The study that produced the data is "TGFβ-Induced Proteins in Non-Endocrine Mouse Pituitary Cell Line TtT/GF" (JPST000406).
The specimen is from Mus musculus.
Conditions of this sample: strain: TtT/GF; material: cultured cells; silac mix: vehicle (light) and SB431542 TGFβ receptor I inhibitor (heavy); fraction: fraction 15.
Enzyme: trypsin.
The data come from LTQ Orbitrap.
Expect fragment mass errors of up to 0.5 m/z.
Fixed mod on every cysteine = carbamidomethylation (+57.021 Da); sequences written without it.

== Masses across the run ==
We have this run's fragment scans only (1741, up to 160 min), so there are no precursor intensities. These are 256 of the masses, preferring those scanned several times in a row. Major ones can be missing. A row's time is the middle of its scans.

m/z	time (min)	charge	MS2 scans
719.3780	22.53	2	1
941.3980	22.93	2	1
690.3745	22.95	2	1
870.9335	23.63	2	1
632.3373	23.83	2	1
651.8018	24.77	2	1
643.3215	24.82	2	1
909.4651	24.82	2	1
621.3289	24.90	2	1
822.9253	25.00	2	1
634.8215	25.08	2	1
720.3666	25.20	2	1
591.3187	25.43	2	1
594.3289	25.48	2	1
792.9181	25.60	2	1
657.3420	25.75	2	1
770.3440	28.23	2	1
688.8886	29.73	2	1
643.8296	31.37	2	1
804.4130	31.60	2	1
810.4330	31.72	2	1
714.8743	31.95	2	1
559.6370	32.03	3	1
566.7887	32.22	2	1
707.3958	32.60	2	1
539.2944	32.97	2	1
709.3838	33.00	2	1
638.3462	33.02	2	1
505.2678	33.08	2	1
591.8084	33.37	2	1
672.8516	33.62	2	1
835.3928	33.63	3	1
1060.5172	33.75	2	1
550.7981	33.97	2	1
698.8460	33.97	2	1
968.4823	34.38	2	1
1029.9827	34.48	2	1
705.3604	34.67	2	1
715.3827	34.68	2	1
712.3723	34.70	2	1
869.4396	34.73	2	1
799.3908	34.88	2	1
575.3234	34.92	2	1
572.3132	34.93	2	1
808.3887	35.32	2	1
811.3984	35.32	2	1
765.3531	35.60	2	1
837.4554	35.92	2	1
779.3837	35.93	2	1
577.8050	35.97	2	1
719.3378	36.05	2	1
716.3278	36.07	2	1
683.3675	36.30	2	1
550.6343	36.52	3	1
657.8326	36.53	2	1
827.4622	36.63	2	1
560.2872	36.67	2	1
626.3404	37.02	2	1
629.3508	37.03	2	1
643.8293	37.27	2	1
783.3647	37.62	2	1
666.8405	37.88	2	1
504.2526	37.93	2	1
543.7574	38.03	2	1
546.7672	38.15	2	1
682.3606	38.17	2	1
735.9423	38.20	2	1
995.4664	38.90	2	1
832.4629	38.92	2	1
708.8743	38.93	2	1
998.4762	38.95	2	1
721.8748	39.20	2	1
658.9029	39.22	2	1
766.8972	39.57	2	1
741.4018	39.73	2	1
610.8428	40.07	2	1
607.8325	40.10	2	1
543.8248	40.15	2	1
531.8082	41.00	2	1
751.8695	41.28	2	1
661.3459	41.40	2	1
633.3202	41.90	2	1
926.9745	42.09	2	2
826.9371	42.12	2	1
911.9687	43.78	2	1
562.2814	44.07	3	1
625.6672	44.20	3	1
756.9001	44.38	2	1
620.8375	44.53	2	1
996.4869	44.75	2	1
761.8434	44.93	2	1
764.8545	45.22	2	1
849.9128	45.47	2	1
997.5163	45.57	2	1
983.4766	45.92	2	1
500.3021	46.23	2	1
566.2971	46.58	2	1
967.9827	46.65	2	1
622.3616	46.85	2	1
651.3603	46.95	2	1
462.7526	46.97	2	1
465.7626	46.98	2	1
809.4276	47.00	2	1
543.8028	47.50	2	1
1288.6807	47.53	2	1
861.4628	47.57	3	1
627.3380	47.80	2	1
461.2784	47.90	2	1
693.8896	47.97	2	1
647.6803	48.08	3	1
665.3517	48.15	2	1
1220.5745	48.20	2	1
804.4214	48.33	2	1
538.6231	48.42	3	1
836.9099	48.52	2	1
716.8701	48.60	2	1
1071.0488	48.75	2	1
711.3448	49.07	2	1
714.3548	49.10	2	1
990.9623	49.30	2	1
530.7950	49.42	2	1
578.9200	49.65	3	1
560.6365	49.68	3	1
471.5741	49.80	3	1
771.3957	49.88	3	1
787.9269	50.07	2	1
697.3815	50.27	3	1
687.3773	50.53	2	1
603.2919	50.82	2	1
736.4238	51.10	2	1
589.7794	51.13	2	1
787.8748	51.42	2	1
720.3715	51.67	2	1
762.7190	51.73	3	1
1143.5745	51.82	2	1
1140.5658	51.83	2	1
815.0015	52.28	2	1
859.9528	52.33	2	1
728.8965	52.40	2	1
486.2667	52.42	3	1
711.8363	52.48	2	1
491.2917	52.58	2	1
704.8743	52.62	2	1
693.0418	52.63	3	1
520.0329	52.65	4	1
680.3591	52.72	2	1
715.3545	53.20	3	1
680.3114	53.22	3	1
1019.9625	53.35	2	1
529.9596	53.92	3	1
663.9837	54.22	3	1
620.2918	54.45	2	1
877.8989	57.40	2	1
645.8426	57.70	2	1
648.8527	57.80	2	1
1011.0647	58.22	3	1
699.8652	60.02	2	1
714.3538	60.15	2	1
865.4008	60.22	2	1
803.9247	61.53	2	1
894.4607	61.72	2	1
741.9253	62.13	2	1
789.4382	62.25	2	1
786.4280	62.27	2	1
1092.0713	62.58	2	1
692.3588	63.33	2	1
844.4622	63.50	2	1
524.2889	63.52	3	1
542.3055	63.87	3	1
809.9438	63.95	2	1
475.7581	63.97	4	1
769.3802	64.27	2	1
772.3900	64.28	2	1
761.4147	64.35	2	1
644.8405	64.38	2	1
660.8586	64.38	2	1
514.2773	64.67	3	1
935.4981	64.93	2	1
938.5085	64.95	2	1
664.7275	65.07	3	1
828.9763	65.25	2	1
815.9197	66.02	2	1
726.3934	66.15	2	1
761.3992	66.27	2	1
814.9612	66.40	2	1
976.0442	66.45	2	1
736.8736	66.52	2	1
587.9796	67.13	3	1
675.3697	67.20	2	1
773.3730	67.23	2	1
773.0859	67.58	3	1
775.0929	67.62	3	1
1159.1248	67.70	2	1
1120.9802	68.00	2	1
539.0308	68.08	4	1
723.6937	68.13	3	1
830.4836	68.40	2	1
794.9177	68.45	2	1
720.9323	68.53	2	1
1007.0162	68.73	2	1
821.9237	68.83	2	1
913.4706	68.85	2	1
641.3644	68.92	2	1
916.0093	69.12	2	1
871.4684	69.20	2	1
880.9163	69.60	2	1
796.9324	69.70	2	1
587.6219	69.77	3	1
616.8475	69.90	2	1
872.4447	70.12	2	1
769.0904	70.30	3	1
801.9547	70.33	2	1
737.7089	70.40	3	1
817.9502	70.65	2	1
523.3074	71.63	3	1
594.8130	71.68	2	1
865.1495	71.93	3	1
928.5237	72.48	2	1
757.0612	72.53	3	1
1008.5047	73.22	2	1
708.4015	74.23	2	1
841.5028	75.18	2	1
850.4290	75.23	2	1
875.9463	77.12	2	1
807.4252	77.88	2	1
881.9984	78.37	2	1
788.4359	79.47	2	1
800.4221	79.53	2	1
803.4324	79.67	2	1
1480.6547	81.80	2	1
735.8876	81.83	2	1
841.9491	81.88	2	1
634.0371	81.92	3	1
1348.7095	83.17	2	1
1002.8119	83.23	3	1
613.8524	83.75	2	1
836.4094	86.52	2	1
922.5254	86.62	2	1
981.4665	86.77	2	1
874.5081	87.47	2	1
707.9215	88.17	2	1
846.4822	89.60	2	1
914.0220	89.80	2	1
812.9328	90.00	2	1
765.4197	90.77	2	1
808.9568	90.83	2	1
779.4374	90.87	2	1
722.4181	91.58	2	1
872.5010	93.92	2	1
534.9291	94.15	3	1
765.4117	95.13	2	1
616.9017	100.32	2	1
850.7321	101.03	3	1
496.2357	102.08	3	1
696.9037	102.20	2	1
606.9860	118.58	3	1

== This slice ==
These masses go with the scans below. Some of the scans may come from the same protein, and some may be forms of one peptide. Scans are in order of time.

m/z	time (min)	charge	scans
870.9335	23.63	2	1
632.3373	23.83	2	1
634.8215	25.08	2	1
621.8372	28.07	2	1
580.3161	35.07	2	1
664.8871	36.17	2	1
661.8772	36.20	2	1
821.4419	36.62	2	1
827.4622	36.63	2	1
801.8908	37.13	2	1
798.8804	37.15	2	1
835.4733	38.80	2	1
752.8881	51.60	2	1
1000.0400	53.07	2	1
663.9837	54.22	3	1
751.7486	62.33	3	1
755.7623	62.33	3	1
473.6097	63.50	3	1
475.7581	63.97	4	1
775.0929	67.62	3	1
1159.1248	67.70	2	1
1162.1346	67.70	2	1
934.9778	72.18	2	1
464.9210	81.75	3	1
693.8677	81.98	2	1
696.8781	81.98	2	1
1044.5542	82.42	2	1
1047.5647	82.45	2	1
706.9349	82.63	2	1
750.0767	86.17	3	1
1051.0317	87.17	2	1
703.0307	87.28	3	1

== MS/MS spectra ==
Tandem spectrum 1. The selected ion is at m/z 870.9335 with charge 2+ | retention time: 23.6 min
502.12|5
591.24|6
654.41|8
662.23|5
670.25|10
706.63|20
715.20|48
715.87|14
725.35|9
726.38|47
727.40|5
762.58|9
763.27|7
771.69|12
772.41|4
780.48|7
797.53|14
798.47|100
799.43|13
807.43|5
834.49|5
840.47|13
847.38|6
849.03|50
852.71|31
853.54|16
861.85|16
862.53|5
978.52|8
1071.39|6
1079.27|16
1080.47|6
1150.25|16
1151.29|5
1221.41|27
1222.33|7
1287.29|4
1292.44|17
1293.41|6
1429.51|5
Marked peaks: 502.12 -> b5-H2O, 591.24 -> b6, 662.23 -> b7, 670.25 -> y5, 715.20 -> y13++, 763.27 -> b8, 771.69 -> y14++ or b15-H2O++, 807.43 -> y6, 847.38 -> y7-NH3, 861.85 -> prec-H2O++, 1071.39 -> b11, 1079.27 -> y9, 1150.25 -> y10, 1151.29 -> y10 iso1, 1221.41 -> y11, 1222.33 -> y11 iso1, 1287.29 -> b13, 1292.44 -> y12, 1293.41 -> y12 iso1
Match: TPIHAAATNGHSECLR(+6) (0.99)
From: Serine/threonine-protein phosphatase 6 regulatory ankyrin repeat subunit A (Ankrd28, Q505D1)

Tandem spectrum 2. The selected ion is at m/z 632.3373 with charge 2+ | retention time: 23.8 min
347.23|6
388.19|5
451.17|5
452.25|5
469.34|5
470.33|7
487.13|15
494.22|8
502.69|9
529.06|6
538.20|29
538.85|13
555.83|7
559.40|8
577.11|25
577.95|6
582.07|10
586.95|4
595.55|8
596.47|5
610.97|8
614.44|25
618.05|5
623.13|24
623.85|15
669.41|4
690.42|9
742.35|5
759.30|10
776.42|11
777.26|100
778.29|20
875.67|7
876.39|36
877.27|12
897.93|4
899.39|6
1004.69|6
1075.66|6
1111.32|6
Marked peaks: 347.23 -> y3, 388.19 -> b4, 487.13 -> b5, 502.69 -> y9++, 538.20 -> y10++, 577.11 -> y5, 577.95 -> y5 iso1, 582.07 -> y11++, 623.13 -> prec-H2O++, 669.41 -> b7-H2O, 690.42 -> y6, 759.30 -> y7-H2O, 777.26 -> y7, 778.29 -> y7 iso1, 876.39 -> y8, 877.27 -> y8 iso1, 899.39 -> b9-H2O, 1075.66 -> y10, 1111.32 -> b11
Match: TSAQVSLTEGHK(+6) (0.99)
From: von Willebrand factor A domain-containing protein 5A (Vwa5a, Q99KC8)

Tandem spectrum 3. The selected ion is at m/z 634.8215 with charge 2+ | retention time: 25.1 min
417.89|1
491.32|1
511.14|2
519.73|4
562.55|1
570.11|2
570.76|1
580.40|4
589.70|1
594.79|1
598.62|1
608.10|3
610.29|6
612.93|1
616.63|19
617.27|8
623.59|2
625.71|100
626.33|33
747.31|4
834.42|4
Marked peaks: 519.73 -> y9++, 570.11 -> y10++, 610.29 -> y5, 625.71 -> prec-H2O++, 747.31 -> y6, 834.42 -> y7
Match: ETGFSHSQITR(+6) (0.99)
From: Calcineurin B homologous protein 1 (Chp1, P61022)

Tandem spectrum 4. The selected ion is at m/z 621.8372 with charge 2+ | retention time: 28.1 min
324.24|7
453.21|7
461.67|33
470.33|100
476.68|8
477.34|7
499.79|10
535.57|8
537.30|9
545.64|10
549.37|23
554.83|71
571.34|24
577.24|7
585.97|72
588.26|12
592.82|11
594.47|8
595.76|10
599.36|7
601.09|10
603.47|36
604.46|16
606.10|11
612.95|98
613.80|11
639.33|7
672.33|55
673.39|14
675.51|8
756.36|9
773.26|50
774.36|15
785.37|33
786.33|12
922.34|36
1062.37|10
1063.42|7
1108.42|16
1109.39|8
Marked peaks: 453.21 -> y4-NH3, 461.67 -> y8++, 470.33 -> y4, 554.83 -> y10++, 571.34 -> b5, 612.95 -> prec-H2O++, 672.33 -> y6, 673.39 -> y6 iso1, 756.36 -> b7-NH3, 773.26 -> b7, 774.36 -> b7 iso1, 785.37 -> y7, 786.33 -> y7 iso1, 922.34 -> y8, 1062.37 -> b10, 1063.42 -> b10 iso1, 1108.42 -> y10, 1109.39 -> y10 iso1
Match: K(+6)GEHLSDAFAR(+6) (0.99)
From: Glutathione S-transferase theta-1 (Gstt1, Q64471)

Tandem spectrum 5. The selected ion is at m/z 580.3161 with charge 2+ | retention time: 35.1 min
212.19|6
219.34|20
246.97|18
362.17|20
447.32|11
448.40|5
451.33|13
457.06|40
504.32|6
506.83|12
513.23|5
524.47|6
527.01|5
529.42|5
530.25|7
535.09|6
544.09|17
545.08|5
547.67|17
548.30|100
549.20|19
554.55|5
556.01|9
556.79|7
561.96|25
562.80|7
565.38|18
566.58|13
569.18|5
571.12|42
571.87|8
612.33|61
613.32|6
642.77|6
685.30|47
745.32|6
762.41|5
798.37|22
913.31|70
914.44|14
Marked peaks: 246.97 -> b2, 362.17 -> b3, 447.32 -> a4, 451.33 -> y5, 457.06 -> y9++ or b4-H2O, 504.32 -> b10++, 506.83 -> y10++, 530.25 -> y6-H2O, 548.30 -> y6, 549.20 -> y6 iso1, 571.12 -> prec-H2O++, 612.33 -> b5, 613.32 -> b5 iso1, 685.30 -> y7, 798.37 -> y8, 913.31 -> y9, 914.44 -> y9 iso1
Match: FVDLHPGGPSK(+6) (0.99)
From: Sulfite oxidase, mitochondrial (Suox, Q8R086)

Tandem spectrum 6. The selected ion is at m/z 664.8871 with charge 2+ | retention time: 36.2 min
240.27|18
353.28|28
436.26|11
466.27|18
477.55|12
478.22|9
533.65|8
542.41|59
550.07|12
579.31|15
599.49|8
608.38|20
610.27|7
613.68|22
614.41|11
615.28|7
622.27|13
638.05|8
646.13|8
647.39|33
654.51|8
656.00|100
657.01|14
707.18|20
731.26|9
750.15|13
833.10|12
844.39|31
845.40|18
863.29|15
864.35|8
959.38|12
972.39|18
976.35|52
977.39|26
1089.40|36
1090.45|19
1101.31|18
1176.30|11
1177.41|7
Marked peaks: 240.27 -> y2, 353.28 -> y3, 466.27 -> y4, 542.41 -> y9-H2O++, 579.31 -> y5, 599.49 -> y10-H2O++, 608.38 -> y10++, 622.27 -> b5, 656.00 -> prec-H2O++, 707.18 -> y6, 750.15 -> b6, 844.39 -> y7, 845.40 -> y7 iso1, 863.29 -> b7, 864.35 -> b7 iso1, 959.38 -> b8-NH3, 972.39 -> y8, 976.35 -> b8, 977.39 -> b8 iso1, 1089.40 -> b9, 1090.45 -> b9 iso1, 1101.31 -> y9, 1176.30 -> b10, 1177.41 -> b10 iso1
Match: LNEQHQLILSK(+6) (0.99)
From: Stromal membrane-associated protein 1 (Smap1, Q91VZ6)

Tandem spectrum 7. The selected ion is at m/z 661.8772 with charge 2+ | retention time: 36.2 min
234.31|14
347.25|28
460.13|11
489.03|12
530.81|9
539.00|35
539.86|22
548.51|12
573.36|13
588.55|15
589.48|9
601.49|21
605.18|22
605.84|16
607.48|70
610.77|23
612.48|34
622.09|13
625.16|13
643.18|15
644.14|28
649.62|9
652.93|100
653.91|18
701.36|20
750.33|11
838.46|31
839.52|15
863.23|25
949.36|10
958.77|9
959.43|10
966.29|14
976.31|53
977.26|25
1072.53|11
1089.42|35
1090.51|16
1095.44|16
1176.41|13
Compared with scan 6, this peptide measures about 6.02 Da lighter. The peaks in common include scan 6's b5, b6, b7, b8, b9 and b10. Shifted by that mass: scan 6's y3 to 347.25, y4 to 460.13, y5 to 573.36, y6 to 701.36, y7 to 838.46.
Marked peaks: 347.25 -> y3, 460.13 -> y4, 573.36 -> y5, 605.18 -> b5-NH3 or y10++, 622.09 -> b5, 652.93 -> prec-H2O++, 701.36 -> y6, 750.33 -> b6, 838.46 -> y7, 839.52 -> y7 iso1, 863.23 -> b7, 949.36 -> y8-NH3, 959.43 -> b8-NH3, 966.29 -> y8, 976.31 -> b8, 977.26 -> b8 iso1, 1072.53 -> b9-NH3, 1089.42 -> b9, 1090.51 -> b9 iso1, 1095.44 -> y9, 1176.41 -> b10
Match: LNEQHQLILSK (0.99)
From: Stromal membrane-associated protein 1 (Smap1, Q91VZ6)

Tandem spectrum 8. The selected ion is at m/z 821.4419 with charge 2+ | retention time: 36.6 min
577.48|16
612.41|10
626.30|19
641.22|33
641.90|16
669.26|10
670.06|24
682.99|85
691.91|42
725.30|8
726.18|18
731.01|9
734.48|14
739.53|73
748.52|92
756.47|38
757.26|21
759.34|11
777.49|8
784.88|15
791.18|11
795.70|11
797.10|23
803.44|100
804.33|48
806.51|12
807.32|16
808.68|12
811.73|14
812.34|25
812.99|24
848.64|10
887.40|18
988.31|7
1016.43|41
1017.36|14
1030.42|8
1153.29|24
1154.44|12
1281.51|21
Marked peaks: 612.41 -> b5, 626.30 -> y5, 641.22 -> b10++, 691.91 -> b11++, 748.52 -> b12++, 759.34 -> b6, 812.34 -> prec-H2O++, 887.40 -> b7, 988.31 -> a8, 1016.43 -> b8, 1017.36 -> b8 iso1, 1030.42 -> y8, 1281.51 -> b10
Match: LRENVFQEHQTLK (0.99)
From: Src substrate cortactin (Cttn, Q60598)

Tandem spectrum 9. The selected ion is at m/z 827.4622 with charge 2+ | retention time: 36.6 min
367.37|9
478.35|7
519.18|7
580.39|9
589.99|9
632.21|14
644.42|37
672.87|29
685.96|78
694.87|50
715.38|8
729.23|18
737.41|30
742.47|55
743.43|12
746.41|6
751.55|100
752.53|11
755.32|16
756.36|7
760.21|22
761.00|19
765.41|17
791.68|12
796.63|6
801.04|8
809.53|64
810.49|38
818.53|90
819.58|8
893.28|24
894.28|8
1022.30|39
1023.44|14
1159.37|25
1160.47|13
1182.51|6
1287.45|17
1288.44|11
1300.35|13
Marked peaks: 519.18 -> b4, 580.39 -> b9++, 632.21 -> y5, 644.42 -> b10++, 694.87 -> b11++, 751.55 -> b12++, 818.53 -> prec-H2O++, 893.28 -> b7, 894.28 -> b7 iso1, 1022.30 -> b8, 1023.44 -> b8 iso1, 1159.37 -> b9, 1160.47 -> b9 iso1, 1287.45 -> b10, 1288.44 -> b10 iso1
Match: LR(+6)ENVFQEHQTLK(+6) (0.99)
From: Src substrate cortactin (Cttn, Q60598)

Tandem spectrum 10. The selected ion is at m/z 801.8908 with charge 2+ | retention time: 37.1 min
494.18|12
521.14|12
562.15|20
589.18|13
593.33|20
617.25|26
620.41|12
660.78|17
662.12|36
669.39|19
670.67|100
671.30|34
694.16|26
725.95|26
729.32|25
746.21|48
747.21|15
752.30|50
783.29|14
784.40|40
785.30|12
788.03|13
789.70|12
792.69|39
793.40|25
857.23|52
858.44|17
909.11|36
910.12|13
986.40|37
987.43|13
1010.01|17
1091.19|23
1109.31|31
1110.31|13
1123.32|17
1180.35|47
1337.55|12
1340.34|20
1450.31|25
Marked peaks: 494.18 -> y4, 562.15 -> y9++, 593.33 -> y5, 617.25 -> b5, 670.67 -> y11++, 694.16 -> y6, 746.21 -> b6, 747.21 -> b6 iso1, 752.30 -> y12++, 792.69 -> prec-H2O++, 857.23 -> y7, 909.11 -> b7, 910.12 -> b7 iso1, 986.40 -> y8, 987.43 -> y8 iso1, 1010.01 -> b8, 1091.19 -> b9-H2O, 1109.31 -> b9, 1110.31 -> b9 iso1, 1123.32 -> y9, 1180.35 -> y10, 1337.55 -> b11, 1340.34 -> y11, 1450.31 -> b12
Match: VYCGHEYTVNNLK(+6) (0.99)
From: Hydroxyacylglutathione hydrolase, mitochondrial (Hagh, Q99KB8)

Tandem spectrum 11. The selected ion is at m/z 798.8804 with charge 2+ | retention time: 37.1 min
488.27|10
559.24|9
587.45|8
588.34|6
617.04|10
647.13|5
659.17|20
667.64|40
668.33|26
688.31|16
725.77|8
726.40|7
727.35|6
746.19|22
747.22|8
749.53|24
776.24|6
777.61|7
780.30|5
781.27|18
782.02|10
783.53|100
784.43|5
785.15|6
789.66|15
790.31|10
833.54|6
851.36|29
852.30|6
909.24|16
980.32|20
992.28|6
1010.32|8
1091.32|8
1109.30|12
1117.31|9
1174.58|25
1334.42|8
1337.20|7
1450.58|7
Compared with scan 10, the neutral mass is about 6.02 Da lighter. Shared peaks include scan 10's b5, b6, b7, b8, b9 and b12. Shifted by that mass: that scan's y4 to 488.27, y5 to 587.45, y6 to 688.31, y7 to 851.36, y8 to 980.32.
Marked peaks: 488.27 -> y4, 559.24 -> y9++, 587.45 -> y5, 617.04 -> b5, 667.64 -> y11++, 688.31 -> y6, 725.77 -> b12++, 746.19 -> b6, 747.22 -> b6 iso1, 749.53 -> y12++, 789.66 -> prec-H2O++, 833.54 -> y7-H2O, 851.36 -> y7, 852.30 -> y7 iso1, 909.24 -> b7, 980.32 -> y8, 992.28 -> b8-H2O, 1010.32 -> b8, 1091.32 -> b9-H2O, 1109.30 -> b9, 1117.31 -> y9, 1174.58 -> y10, 1334.42 -> y11, 1450.58 -> b12
Match: VYCGHEYTVNNLK (0.99)
From: Hydroxyacylglutathione hydrolase, mitochondrial (Hagh, Q99KB8)

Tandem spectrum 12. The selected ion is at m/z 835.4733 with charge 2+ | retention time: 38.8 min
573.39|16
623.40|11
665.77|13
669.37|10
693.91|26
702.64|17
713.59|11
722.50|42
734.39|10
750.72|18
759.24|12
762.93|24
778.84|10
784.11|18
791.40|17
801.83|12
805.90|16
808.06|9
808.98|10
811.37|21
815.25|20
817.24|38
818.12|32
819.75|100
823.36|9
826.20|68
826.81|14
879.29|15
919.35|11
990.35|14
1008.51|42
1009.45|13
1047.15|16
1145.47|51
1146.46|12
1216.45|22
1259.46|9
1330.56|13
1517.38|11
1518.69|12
Marked peaks: 573.39 -> y9++, 623.40 -> y5, 665.77 -> y11++, 722.50 -> y12++, 734.39 -> y6-NH3, 778.84 -> y13++, 791.40 -> b7, 826.20 -> prec-H2O++, 879.29 -> y7, 919.35 -> b8, 990.35 -> y8-H2O, 1008.51 -> y8, 1009.45 -> y8 iso1, 1145.47 -> y9, 1146.46 -> y9 iso1, 1216.45 -> y10, 1259.46 -> b11-NH3, 1330.56 -> y11
Match: LLINAHEQQTQQLK(+6) (0.99)
From: 1-phosphatidylinositol 4,5-bisphosphate phosphodiesterase (Plcb4, Q91UZ1)

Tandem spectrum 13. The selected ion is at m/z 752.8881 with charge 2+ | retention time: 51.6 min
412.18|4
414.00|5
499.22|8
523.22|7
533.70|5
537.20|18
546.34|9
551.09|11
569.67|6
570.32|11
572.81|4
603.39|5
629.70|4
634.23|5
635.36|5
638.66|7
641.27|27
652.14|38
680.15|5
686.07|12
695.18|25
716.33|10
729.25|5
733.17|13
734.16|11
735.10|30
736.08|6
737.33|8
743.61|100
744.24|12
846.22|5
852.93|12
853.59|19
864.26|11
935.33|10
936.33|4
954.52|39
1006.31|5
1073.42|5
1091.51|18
Marked peaks: 412.18 -> y3, 414.00 -> b4, 499.22 -> y4, 523.22 -> a5, 537.20 -> y10-H2O++, 546.34 -> y10++, 551.09 -> b5, 570.32 -> y5, 634.23 -> b6-H2O, 635.36 -> b6-NH3, 641.27 -> y6, 652.14 -> b6, 695.18 -> y13++, 733.17 -> b7-H2O, 737.33 -> y7-NH3, 743.61 -> prec-H2O++, 853.59 -> y8, 864.26 -> b8, 935.33 -> b9, 954.52 -> y9, 1006.31 -> b10, 1073.42 -> y10-H2O, 1091.51 -> y10
Match: DLNAHTVLAASCAR(+6) (0.99)
From: Protein THEM6 (Them6, Q80ZW2)

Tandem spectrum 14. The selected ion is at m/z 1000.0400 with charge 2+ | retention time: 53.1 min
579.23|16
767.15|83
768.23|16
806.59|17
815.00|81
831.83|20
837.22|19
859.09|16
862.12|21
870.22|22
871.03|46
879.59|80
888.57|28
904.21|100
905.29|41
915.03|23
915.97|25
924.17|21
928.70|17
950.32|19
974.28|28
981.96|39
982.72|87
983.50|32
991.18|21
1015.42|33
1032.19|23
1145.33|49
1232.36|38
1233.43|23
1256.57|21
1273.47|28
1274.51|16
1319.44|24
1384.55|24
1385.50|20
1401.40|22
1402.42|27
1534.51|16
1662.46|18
Marked peaks: 579.23 -> y5, 767.15 -> y7, 768.23 -> y7 iso1, 815.00 -> y14++, 831.83 -> b14++, 837.22 -> b7-NH3, 870.22 -> y15-H2O++, 879.59 -> y15++, 904.21 -> y8, 905.29 -> y8 iso1, 950.32 -> b8-NH3, 1032.19 -> y9, 1145.33 -> y10, 1232.36 -> b10, 1233.43 -> b10 iso1, 1273.47 -> y11, 1274.51 -> y11 iso1, 1319.44 -> b11, 1384.55 -> y12-NH3, 1385.50 -> y12-NH3 iso1, 1401.40 -> y12, 1402.42 -> b12-H2O, 1534.51 -> b13, 1662.46 -> b14
Match: LQENLQQLQHSTNQLAK(+6) (0.99)
From: Syntaxin-12 (Stx12, Q9ER00)

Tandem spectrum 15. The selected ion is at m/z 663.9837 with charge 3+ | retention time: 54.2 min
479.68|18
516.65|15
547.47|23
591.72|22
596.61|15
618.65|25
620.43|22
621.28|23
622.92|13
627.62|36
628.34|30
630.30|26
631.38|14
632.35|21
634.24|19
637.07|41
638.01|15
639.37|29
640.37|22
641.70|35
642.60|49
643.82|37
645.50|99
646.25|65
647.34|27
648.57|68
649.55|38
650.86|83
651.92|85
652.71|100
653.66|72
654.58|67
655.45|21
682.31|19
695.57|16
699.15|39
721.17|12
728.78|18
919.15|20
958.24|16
Marked peaks: no assignments
Match: unknown

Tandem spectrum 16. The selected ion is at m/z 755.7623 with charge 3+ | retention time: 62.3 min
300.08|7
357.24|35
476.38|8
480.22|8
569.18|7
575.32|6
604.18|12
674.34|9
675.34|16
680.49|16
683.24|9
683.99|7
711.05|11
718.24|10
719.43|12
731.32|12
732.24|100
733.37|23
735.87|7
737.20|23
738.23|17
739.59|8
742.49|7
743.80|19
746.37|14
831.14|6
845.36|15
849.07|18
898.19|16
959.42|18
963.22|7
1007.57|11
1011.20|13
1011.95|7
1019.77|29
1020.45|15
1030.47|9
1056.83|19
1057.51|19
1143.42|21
Marked peaks: 480.22 -> y9++, 569.18 -> b5, 604.18 -> y5, 675.34 -> y6 or a6, 680.49 -> y18+++, 683.24 -> y12++, 711.05 -> b12++, 718.24 -> y19+++, 732.24 -> y7, 831.14 -> b15++, 845.36 -> y8, 849.07 -> y15++, 898.19 -> y16++, 959.42 -> y9, 963.22 -> y17++, 1007.57 -> b18++, 1019.77 -> y18++, 1030.47 -> b9, 1057.51 -> b19++, 1143.42 -> b10
Match: IINEVK(+6)PTEIYNLGAQSHVK(+6) (0.99)
From: GDP-mannose 4,6 dehydratase (Gmds, Q8K0C9)

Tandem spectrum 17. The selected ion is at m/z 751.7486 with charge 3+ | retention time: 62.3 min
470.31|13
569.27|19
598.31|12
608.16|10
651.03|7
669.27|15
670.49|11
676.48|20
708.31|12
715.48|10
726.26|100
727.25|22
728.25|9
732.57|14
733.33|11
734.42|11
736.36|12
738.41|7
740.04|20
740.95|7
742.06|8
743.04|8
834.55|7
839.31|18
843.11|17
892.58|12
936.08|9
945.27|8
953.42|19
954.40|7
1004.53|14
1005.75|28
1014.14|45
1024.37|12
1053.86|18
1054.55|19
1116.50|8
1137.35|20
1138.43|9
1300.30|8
Relative to scan 16, the neutral mass is about 12.04 Da lighter. Moved by the same mass, divided by the ion's charge: that scan's y15++ to 843.11, y18++ to 1014.14, y18+++ to 676.48.
Marked peaks: 470.31 -> y4 or b4, 569.27 -> b5 or b10++, 598.31 -> y5, 651.03 -> b11++, 669.27 -> y6, 676.48 -> y18+++, 726.26 -> y7, 727.25 -> y7 iso1, 839.31 -> y8, 843.11 -> y15++, 892.58 -> y16++ or b16++, 936.08 -> b17++, 953.42 -> y9, 954.40 -> y9 iso1, 1004.53 -> b18++, 1014.14 -> y18++, 1024.37 -> b9, 1054.55 -> b19++, 1116.50 -> y10
Match: IINEVKPTEIYNLGAQSHVK (0.99)
From: GDP-mannose 4,6 dehydratase (Gmds, Q8K0C9)

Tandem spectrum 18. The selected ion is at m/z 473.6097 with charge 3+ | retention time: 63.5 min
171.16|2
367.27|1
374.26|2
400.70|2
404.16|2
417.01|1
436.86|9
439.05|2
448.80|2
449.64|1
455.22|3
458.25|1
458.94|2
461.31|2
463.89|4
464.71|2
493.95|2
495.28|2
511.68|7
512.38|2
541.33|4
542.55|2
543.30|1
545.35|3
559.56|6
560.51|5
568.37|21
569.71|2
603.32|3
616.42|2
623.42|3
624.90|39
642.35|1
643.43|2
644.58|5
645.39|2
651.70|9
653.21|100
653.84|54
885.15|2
Marked peaks: 171.16 -> b2, 511.68 -> y8++, 568.37 -> y9++ or b10-H2O++, 624.90 -> y10++, 644.58 -> y11-H2O++, 653.21 -> y11++
Match: IGILHENFQTLK(+6) (0.99)
From: Cytoplasmic dynein 1 light intermediate chain 1 (Dync1li1, Q8R1Q8)

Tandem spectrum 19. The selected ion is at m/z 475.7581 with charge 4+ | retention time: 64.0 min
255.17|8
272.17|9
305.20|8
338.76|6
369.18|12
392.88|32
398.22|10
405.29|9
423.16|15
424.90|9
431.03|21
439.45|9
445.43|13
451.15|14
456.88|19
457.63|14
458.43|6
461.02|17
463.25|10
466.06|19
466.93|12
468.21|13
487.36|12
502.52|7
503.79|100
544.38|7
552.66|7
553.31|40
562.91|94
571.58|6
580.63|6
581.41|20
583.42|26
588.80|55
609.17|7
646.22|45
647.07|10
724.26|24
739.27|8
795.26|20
Marked peaks: 305.20 -> b5++, 392.88 -> y10+++, 398.22 -> b7++, 423.16 -> b4, 503.79 -> y8++, 544.38 -> y9-H2O++, 553.31 -> y4 or y9++, 583.42 -> b15+++, 588.80 -> y10++, 609.17 -> b5, 646.22 -> y11++, 724.26 -> b6, 739.27 -> y12++, 795.26 -> b7
Match: HATLWDAVGHR(+6)PVWDK(+6) (0.99)
From: Echinoderm microtubule-associated protein-like 1 (Eml1, Q05BC3)

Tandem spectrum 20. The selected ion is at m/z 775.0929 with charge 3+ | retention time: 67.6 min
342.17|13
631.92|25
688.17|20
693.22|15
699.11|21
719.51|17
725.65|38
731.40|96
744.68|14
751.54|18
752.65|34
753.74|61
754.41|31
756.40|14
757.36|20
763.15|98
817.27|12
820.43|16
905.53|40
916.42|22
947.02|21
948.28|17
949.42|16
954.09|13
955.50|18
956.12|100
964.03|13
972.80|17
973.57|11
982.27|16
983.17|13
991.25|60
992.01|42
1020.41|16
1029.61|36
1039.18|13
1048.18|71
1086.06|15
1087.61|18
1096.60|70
Marked peaks: 342.17 -> b3, 631.92 -> b12++, 688.17 -> b13++, 699.11 -> y19+++, 719.51 -> y6, 731.40 -> y20+++, 752.65 -> b14++, 753.74 -> y13++, 817.27 -> b8, 820.43 -> y7, 905.53 -> y16++, 916.42 -> b17++, 947.02 -> y17-H2O++, 956.12 -> y17++, 964.03 -> b18-H2O++, 972.80 -> b18++, 991.25 -> y18++, 1029.61 -> b19++, 1039.18 -> y19-H2O++, 1048.18 -> y19++, 1086.06 -> b20++, 1087.61 -> y20-H2O++, 1096.60 -> y20++
Match: MPLATSTDHGHNLQTVQLLIK(+6) (0.99)
From: Spectrin beta chain, non-erythrocytic 1 (Sptbn1, Q62261)

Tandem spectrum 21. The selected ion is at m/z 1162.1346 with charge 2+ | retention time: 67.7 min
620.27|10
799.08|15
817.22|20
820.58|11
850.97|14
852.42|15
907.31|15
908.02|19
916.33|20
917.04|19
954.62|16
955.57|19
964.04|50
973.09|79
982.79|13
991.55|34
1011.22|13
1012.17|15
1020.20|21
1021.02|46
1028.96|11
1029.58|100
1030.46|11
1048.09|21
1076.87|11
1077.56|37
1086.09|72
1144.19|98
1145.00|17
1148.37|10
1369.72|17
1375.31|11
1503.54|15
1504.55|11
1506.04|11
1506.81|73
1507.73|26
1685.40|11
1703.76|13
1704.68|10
The same neutral mass as scan 20, in a different charge state and at about the same time. Recurring here: scan 20's b8, b17++, b18++, b19++, b20++, y7, y18++ and y19++.
Marked peaks: 620.27 -> y5, 799.08 -> b8-H2O, 817.22 -> b8, 820.58 -> y7, 852.42 -> b16++, 916.33 -> b17++, 973.09 -> b18++, 991.55 -> y18++, 1011.22 -> b10, 1029.58 -> b19++, 1048.09 -> y19++, 1086.09 -> b20++, 1148.37 -> b11, 1369.72 -> y12, 1375.31 -> b13, 1503.54 -> b14, 1504.55 -> b14 iso1, 1506.81 -> y13, 1507.73 -> y13 iso1, 1703.76 -> b16, 1704.68 -> b16 iso1
Match: MPLATSTDHGHNLQTVQLLIK(+6) (0.99)
From: Spectrin beta chain, non-erythrocytic 1 (Sptbn1, Q62261)

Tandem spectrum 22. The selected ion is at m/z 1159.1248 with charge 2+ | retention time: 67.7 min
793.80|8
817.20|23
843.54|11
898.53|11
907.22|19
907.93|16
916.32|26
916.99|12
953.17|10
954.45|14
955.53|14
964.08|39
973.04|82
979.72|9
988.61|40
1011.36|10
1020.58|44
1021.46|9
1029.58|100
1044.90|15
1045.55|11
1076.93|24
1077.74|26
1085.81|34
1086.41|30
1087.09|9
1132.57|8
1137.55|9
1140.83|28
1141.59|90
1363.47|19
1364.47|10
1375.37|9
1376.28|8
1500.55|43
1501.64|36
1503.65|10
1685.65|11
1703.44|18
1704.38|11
Relative to scan 21, this peptide measures about 6.02 Da lighter. Shared peaks include scan 21's b10, b13, b14, b16, b17++, b18++, b19++ and b20++. Shifted by that mass, divided by the ion's charge: that scan's y12 to 1363.47, y13 to 1500.55, y18++ to 988.61, y19++ to 1044.90.
Marked peaks: 817.20 -> b8, 916.32 -> b17++, 973.04 -> b18++, 988.61 -> y18++, 1011.36 -> b10, 1029.58 -> b19++, 1044.90 -> y19++, 1085.81 -> b20++, 1363.47 -> y12, 1364.47 -> y12 iso1, 1375.37 -> b13, 1376.28 -> b13 iso1, 1500.55 -> y13, 1501.64 -> y13 iso1, 1503.65 -> b14, 1685.65 -> b16-H2O, 1703.44 -> b16, 1704.38 -> b16 iso1
Match: MPLATSTDHGHNLQTVQLLIK (0.99)
From: Spectrin beta chain, non-erythrocytic 1 (Sptbn1, Q62261)

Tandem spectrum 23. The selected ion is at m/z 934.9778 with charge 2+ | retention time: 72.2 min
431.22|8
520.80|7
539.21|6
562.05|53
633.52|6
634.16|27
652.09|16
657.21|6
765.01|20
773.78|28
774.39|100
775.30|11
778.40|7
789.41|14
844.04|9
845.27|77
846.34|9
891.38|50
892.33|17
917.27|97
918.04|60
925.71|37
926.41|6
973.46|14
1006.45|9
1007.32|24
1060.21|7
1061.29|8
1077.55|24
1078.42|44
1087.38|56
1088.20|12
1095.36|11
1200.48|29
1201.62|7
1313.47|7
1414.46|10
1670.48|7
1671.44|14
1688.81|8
Marked peaks: 431.22 -> y3, 539.21 -> b4-NH3, 562.05 -> y4, 652.09 -> b5-NH3, 657.21 -> y11++, 765.01 -> b6-NH3, 774.39 -> y6, 775.30 -> y6 iso1, 789.41 -> y13++, 845.27 -> y7, 846.34 -> y7 iso1, 925.71 -> prec-H2O++, 973.46 -> y8, 1006.45 -> b8-H2O, 1007.32 -> b8-NH3, 1077.55 -> b9-H2O, 1078.42 -> b9-NH3, 1087.38 -> y9, 1088.20 -> y9 iso1, 1095.36 -> b9, 1200.48 -> y10, 1201.62 -> y10 iso1, 1313.47 -> y11, 1414.46 -> y12, 1670.48 -> b14-H2O, 1688.81 -> b14
Match: QYYTLLNQAPDMLHR(+6) (0.99)
From: Ras GTPase-activating protein-binding protein 1 (G3bp1, P97855)

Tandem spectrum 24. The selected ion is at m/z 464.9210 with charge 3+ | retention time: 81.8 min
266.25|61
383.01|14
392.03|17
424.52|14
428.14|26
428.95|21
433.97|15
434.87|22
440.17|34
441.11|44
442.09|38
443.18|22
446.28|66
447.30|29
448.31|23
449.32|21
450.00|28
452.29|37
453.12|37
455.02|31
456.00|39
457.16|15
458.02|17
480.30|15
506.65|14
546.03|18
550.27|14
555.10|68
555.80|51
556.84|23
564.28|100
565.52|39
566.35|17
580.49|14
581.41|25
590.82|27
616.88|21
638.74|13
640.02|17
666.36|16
Marked peaks: 266.25 -> y2, 480.30 -> y4, 506.65 -> y8++ or b8++, 564.28 -> b9++, 666.36 -> y5
Match: IMHFPTWVDLK(+6) (0.95)
From: ATP-dependent RNA helicase DDX1 (Ddx1, Q91VR5)

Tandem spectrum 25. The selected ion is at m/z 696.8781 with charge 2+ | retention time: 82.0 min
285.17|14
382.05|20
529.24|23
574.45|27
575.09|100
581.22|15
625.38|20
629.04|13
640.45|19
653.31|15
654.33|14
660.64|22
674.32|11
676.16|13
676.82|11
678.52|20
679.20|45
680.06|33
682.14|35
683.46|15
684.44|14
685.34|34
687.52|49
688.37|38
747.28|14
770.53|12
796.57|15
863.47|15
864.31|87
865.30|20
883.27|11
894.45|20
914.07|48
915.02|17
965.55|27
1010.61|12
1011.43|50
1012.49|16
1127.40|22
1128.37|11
Marked peaks: 382.05 -> b3, 529.24 -> b4, 575.09 -> y9++, 640.45 -> y10++, 687.52 -> prec-H2O++, 864.31 -> y7, 865.30 -> y7 iso1, 1011.43 -> y8, 1127.40 -> b9, 1128.37 -> b9 iso1
Match: IMHFPTWVDLK(+6) (0.99)
From: ATP-dependent RNA helicase DDX1 (Ddx1, Q91VR5)

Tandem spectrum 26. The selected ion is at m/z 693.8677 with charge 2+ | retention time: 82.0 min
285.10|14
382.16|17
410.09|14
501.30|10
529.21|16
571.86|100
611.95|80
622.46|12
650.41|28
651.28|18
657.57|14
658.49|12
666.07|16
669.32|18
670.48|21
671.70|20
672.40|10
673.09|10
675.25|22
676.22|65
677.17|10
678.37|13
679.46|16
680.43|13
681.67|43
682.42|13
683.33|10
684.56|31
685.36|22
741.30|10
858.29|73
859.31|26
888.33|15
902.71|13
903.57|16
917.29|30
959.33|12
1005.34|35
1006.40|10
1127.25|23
Compared with scan 25, the neutral mass is about 6.02 Da lighter. Shared peaks include scan 25's b3, b4 and b9. Shifted by that mass, divided by the ion's charge: scan 25's y7 to 858.29, y8 to 1005.34, y9++ to 571.86.
Marked peaks: 382.16 -> b3, 529.21 -> b4, 571.86 -> y9++, 684.56 -> prec-H2O++, 858.29 -> y7, 859.31 -> y7 iso1, 1005.34 -> y8, 1006.40 -> y8 iso1, 1127.25 -> b9
Match: IMHFPTWVDLK (0.90)
From: ATP-dependent RNA helicase DDX1 (Ddx1, Q91VR5)

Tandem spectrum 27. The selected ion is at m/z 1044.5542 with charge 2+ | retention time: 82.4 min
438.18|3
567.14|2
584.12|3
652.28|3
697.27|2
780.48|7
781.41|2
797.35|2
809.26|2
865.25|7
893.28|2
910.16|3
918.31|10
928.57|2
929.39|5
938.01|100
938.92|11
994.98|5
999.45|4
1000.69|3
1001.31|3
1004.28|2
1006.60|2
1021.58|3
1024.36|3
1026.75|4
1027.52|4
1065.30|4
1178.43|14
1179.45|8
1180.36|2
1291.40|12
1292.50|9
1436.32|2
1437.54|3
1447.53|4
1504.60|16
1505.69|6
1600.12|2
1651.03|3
Marked peaks: 438.18 -> y3, 567.14 -> b5-NH3, 584.12 -> b5, 652.28 -> y5, 797.35 -> b8, 809.26 -> y14++, 893.28 -> b9-NH3, 910.16 -> b9, 918.31 -> y7, 938.01 -> y16++, 994.98 -> y17++, 1065.30 -> y8, 1178.43 -> y9, 1179.45 -> y9 iso1, 1291.40 -> y10, 1292.50 -> y10 iso1, 1447.53 -> y12, 1504.60 -> y13, 1505.69 -> y13 iso1
Match: VNPCIGGVILFHETLYQK (0.99)
From: Fructose-bisphosphate aldolase A (Aldoa, P05064)

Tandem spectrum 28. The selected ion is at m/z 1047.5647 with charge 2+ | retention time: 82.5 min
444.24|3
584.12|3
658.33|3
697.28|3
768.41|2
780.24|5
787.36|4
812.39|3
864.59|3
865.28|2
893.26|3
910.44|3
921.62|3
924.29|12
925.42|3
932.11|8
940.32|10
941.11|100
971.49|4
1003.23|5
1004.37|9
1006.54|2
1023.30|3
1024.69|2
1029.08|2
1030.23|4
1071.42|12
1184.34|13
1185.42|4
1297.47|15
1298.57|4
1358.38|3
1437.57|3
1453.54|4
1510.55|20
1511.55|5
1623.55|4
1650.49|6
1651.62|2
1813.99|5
Compared with scan 27, this peptide measures about 6.02 Da heavier. Recurring here: scan 27's b5 and b9. Shifted by that mass: scan 27's y3 to 444.24, y5 to 658.33, y7 to 924.29, y8 to 1071.42, y9 to 1184.34.
Marked peaks: 444.24 -> y3, 584.12 -> b5, 658.33 -> y5, 780.24 -> b8-NH3, 787.36 -> y6, 812.39 -> y14++, 893.26 -> b9-NH3, 910.44 -> b9, 924.29 -> y7, 925.42 -> y7 iso1, 941.11 -> y16++, 971.49 -> b17++, 1023.30 -> b10, 1071.42 -> y8, 1184.34 -> y9, 1185.42 -> y9 iso1, 1297.47 -> y10, 1298.57 -> y10 iso1, 1453.54 -> y12, 1510.55 -> y13, 1511.55 -> y13 iso1, 1623.55 -> y14, 1650.49 -> b15, 1651.62 -> b15 iso1
Match: VNPCIGGVILFHETLYQK(+6) (0.99)
From: Fructose-bisphosphate aldolase A (Aldoa, P05064)

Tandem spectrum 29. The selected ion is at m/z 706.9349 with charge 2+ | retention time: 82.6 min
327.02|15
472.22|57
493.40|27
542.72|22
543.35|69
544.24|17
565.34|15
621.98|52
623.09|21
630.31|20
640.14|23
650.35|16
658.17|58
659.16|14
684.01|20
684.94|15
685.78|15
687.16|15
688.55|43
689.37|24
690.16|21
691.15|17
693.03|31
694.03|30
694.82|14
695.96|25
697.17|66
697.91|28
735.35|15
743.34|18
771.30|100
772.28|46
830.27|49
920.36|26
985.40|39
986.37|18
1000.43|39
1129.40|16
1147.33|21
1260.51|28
Marked peaks: 472.22 -> y8++, 493.40 -> y4, 621.98 -> y11++, 630.31 -> y5, 650.35 -> y12++, 697.91 -> prec-H2O++, 743.34 -> y6, 830.27 -> y7, 920.36 -> b9, 1000.43 -> y9, 1129.40 -> y10, 1147.33 -> b11, 1260.51 -> b12
Match: LGIEGLSLHNILK(+6) (0.99)
From: UDP-glucose:glycoprotein glucosyltransferase 1 (Uggt1, Q6P5E4)

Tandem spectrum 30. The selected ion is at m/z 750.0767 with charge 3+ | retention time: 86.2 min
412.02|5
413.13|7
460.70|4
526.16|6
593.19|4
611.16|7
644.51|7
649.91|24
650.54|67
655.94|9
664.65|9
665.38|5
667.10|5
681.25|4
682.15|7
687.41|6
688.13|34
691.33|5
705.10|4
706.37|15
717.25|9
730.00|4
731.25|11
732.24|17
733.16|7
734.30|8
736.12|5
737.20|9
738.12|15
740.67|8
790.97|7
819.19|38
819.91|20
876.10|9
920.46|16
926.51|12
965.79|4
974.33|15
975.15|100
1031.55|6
Marked peaks: 611.16 -> b6, 650.54 -> y18+++, 655.94 -> b12-H2O++, 664.65 -> b12++, 667.10 -> y12++, 688.13 -> y19+++, 717.25 -> y13++, 790.97 -> y14++, 819.19 -> y15++, 876.10 -> y16++, 920.46 -> y9, 926.51 -> y17++, 975.15 -> y18++
Match: ADLPTLGFTHFQPAQLTTVGK(+6) (0.99)
From: Adenylosuccinate lyase (Adsl, P54822)

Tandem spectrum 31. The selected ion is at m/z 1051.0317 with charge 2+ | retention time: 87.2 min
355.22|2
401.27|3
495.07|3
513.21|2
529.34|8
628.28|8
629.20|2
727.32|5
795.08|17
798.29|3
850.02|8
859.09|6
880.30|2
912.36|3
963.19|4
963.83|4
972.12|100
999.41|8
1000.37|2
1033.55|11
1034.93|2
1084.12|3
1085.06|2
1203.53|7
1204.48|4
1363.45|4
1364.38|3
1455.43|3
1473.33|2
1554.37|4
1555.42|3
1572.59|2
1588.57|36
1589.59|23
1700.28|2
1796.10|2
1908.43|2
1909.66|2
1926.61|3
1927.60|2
Marked peaks: 401.27 -> y3, 495.07 -> b5-H2O, 513.21 -> b5, 529.34 -> y4, 628.28 -> y5, 629.20 -> y5 iso1, 727.32 -> y6, 795.08 -> y14++, 798.29 -> y7, 850.02 -> y15-H2O++, 859.09 -> y15++, 880.30 -> b8-H2O, 912.36 -> y8, 972.12 -> y17++, 999.41 -> y9, 1000.37 -> y9 iso1, 1084.12 -> b10-H2O, 1085.06 -> b10-H2O iso1, 1203.53 -> y11, 1204.48 -> y11 iso1, 1363.45 -> y12, 1364.38 -> y12 iso1, 1455.43 -> b14-H2O, 1473.33 -> b14, 1554.37 -> b15-H2O, 1572.59 -> b15, 1588.57 -> y14, 1589.59 -> y14 iso1, 1926.61 -> b18, 1927.60 -> b18 iso1
Match: GTPEQPQCGFSNAVVQILR (0.99)
From: Glutaredoxin-related protein 5, mitochondrial (Glrx5, Q80Y14)

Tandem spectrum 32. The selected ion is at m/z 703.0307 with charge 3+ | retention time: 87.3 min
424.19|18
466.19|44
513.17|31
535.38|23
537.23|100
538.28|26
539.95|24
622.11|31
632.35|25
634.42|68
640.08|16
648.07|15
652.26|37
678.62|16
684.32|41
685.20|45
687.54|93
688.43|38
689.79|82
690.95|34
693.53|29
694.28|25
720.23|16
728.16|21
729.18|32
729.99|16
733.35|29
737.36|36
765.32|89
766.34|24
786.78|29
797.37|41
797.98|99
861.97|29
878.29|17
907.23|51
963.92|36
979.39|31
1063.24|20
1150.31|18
Relative to scan 31, this peptide measures about 6.02 Da heavier. The peaks in common include that scan's b5. Shifted by that mass, divided by the ion's charge: scan 31's y4 to 535.38, y5 to 634.42, y6 to 733.35, y14++ to 797.98, y15++ to 861.97.
Marked peaks: 513.17 -> b5, 535.38 -> y4, 634.42 -> y5, 652.26 -> b12++, 685.20 -> y12++, 687.54 -> b13++, 720.23 -> b7-H2O, 733.35 -> y6, 737.36 -> b14++, 786.78 -> b15++, 797.98 -> y14++, 861.97 -> y15++, 907.23 -> b17++, 963.92 -> b18++
Match: GTPEQPQCGFSNAVVQILR(+6) (0.90)
From: Glutaredoxin-related protein 5, mitochondrial (Glrx5, Q80Y14)

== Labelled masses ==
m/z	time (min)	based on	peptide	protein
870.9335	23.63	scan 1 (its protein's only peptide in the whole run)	TPIHAAATNGHSECLR(+6)	Ankrd28 (rests on one peptide)
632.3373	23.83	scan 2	TSAQVSLTEGHK(+6)	Vwa5a
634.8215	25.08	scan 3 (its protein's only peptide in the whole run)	ETGFSHSQITR(+6)	Chp1 (rests on one peptide)
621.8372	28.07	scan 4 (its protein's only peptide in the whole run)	K(+6)GEHLSDAFAR(+6)	Gstt1 (rests on one peptide)
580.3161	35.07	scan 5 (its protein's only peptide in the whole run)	FVDLHPGGPSK(+6)	Suox (rests on one peptide)
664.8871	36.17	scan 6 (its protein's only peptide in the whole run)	LNEQHQLILSK(+6)	Smap1 (rests on one peptide)
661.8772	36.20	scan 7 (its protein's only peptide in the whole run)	LNEQHQLILSK	Smap1 (rests on one peptide)
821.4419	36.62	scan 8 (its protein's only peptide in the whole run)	LRENVFQEHQTLK	Cttn (rests on one peptide)
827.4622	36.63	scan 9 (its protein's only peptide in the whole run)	LR(+6)ENVFQEHQTLK(+6)	Cttn (rests on one peptide)
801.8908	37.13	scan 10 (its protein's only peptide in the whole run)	VYCGHEYTVNNLK(+6)	Hagh (rests on one peptide)
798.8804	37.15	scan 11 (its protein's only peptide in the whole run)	VYCGHEYTVNNLK	Hagh (rests on one peptide)
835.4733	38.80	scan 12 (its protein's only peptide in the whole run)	LLINAHEQQTQQLK(+6)	Plcb4 (rests on one peptide)
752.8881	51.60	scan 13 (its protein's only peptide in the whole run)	DLNAHTVLAASCAR(+6)	Them6 (rests on one peptide)
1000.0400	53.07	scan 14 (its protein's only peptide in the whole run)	LQENLQQLQHSTNQLAK(+6)	Stx12 (rests on one peptide)
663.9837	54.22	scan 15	unknown	-
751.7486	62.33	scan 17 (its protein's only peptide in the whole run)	IINEVKPTEIYNLGAQSHVK	Gmds (rests on one peptide)
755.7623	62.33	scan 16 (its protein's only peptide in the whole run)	IINEVK(+6)PTEIYNLGAQSHVK(+6)	Gmds (rests on one peptide)
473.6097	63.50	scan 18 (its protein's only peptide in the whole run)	IGILHENFQTLK(+6)	Dync1li1 (rests on one peptide)
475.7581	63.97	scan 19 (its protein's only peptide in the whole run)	HATLWDAVGHR(+6)PVWDK(+6)	Eml1 (rests on one peptide)
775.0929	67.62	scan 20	MPLATSTDHGHNLQTVQLLIK(+6)	Sptbn1
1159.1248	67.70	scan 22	MPLATSTDHGHNLQTVQLLIK	Sptbn1
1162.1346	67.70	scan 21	MPLATSTDHGHNLQTVQLLIK(+6)	Sptbn1
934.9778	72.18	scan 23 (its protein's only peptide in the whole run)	QYYTLLNQAPDMLHR(+6)	G3bp1 (rests on one peptide)
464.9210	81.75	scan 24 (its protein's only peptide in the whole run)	IMHFPTWVDLK(+6)	Ddx1 (rests on one peptide)
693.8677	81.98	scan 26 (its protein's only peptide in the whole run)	IMHFPTWVDLK	Ddx1 (rests on one peptide)
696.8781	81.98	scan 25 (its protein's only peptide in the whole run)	IMHFPTWVDLK(+6)	Ddx1 (rests on one peptide)
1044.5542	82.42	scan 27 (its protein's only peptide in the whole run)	VNPCIGGVILFHETLYQK	Aldoa (rests on one peptide)
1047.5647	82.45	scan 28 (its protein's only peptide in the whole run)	VNPCIGGVILFHETLYQK(+6)	Aldoa (rests on one peptide)
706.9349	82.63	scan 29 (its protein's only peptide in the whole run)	LGIEGLSLHNILK(+6)	Uggt1 (rests on one peptide)
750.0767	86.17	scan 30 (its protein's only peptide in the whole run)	ADLPTLGFTHFQPAQLTTVGK(+6)	Adsl (rests on one peptide)
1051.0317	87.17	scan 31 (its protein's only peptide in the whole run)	GTPEQPQCGFSNAVVQILR	Glrx5 (rests on one peptide)
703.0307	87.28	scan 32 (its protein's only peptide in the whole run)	GTPEQPQCGFSNAVVQILR(+6)	Glrx5 (rests on one peptide)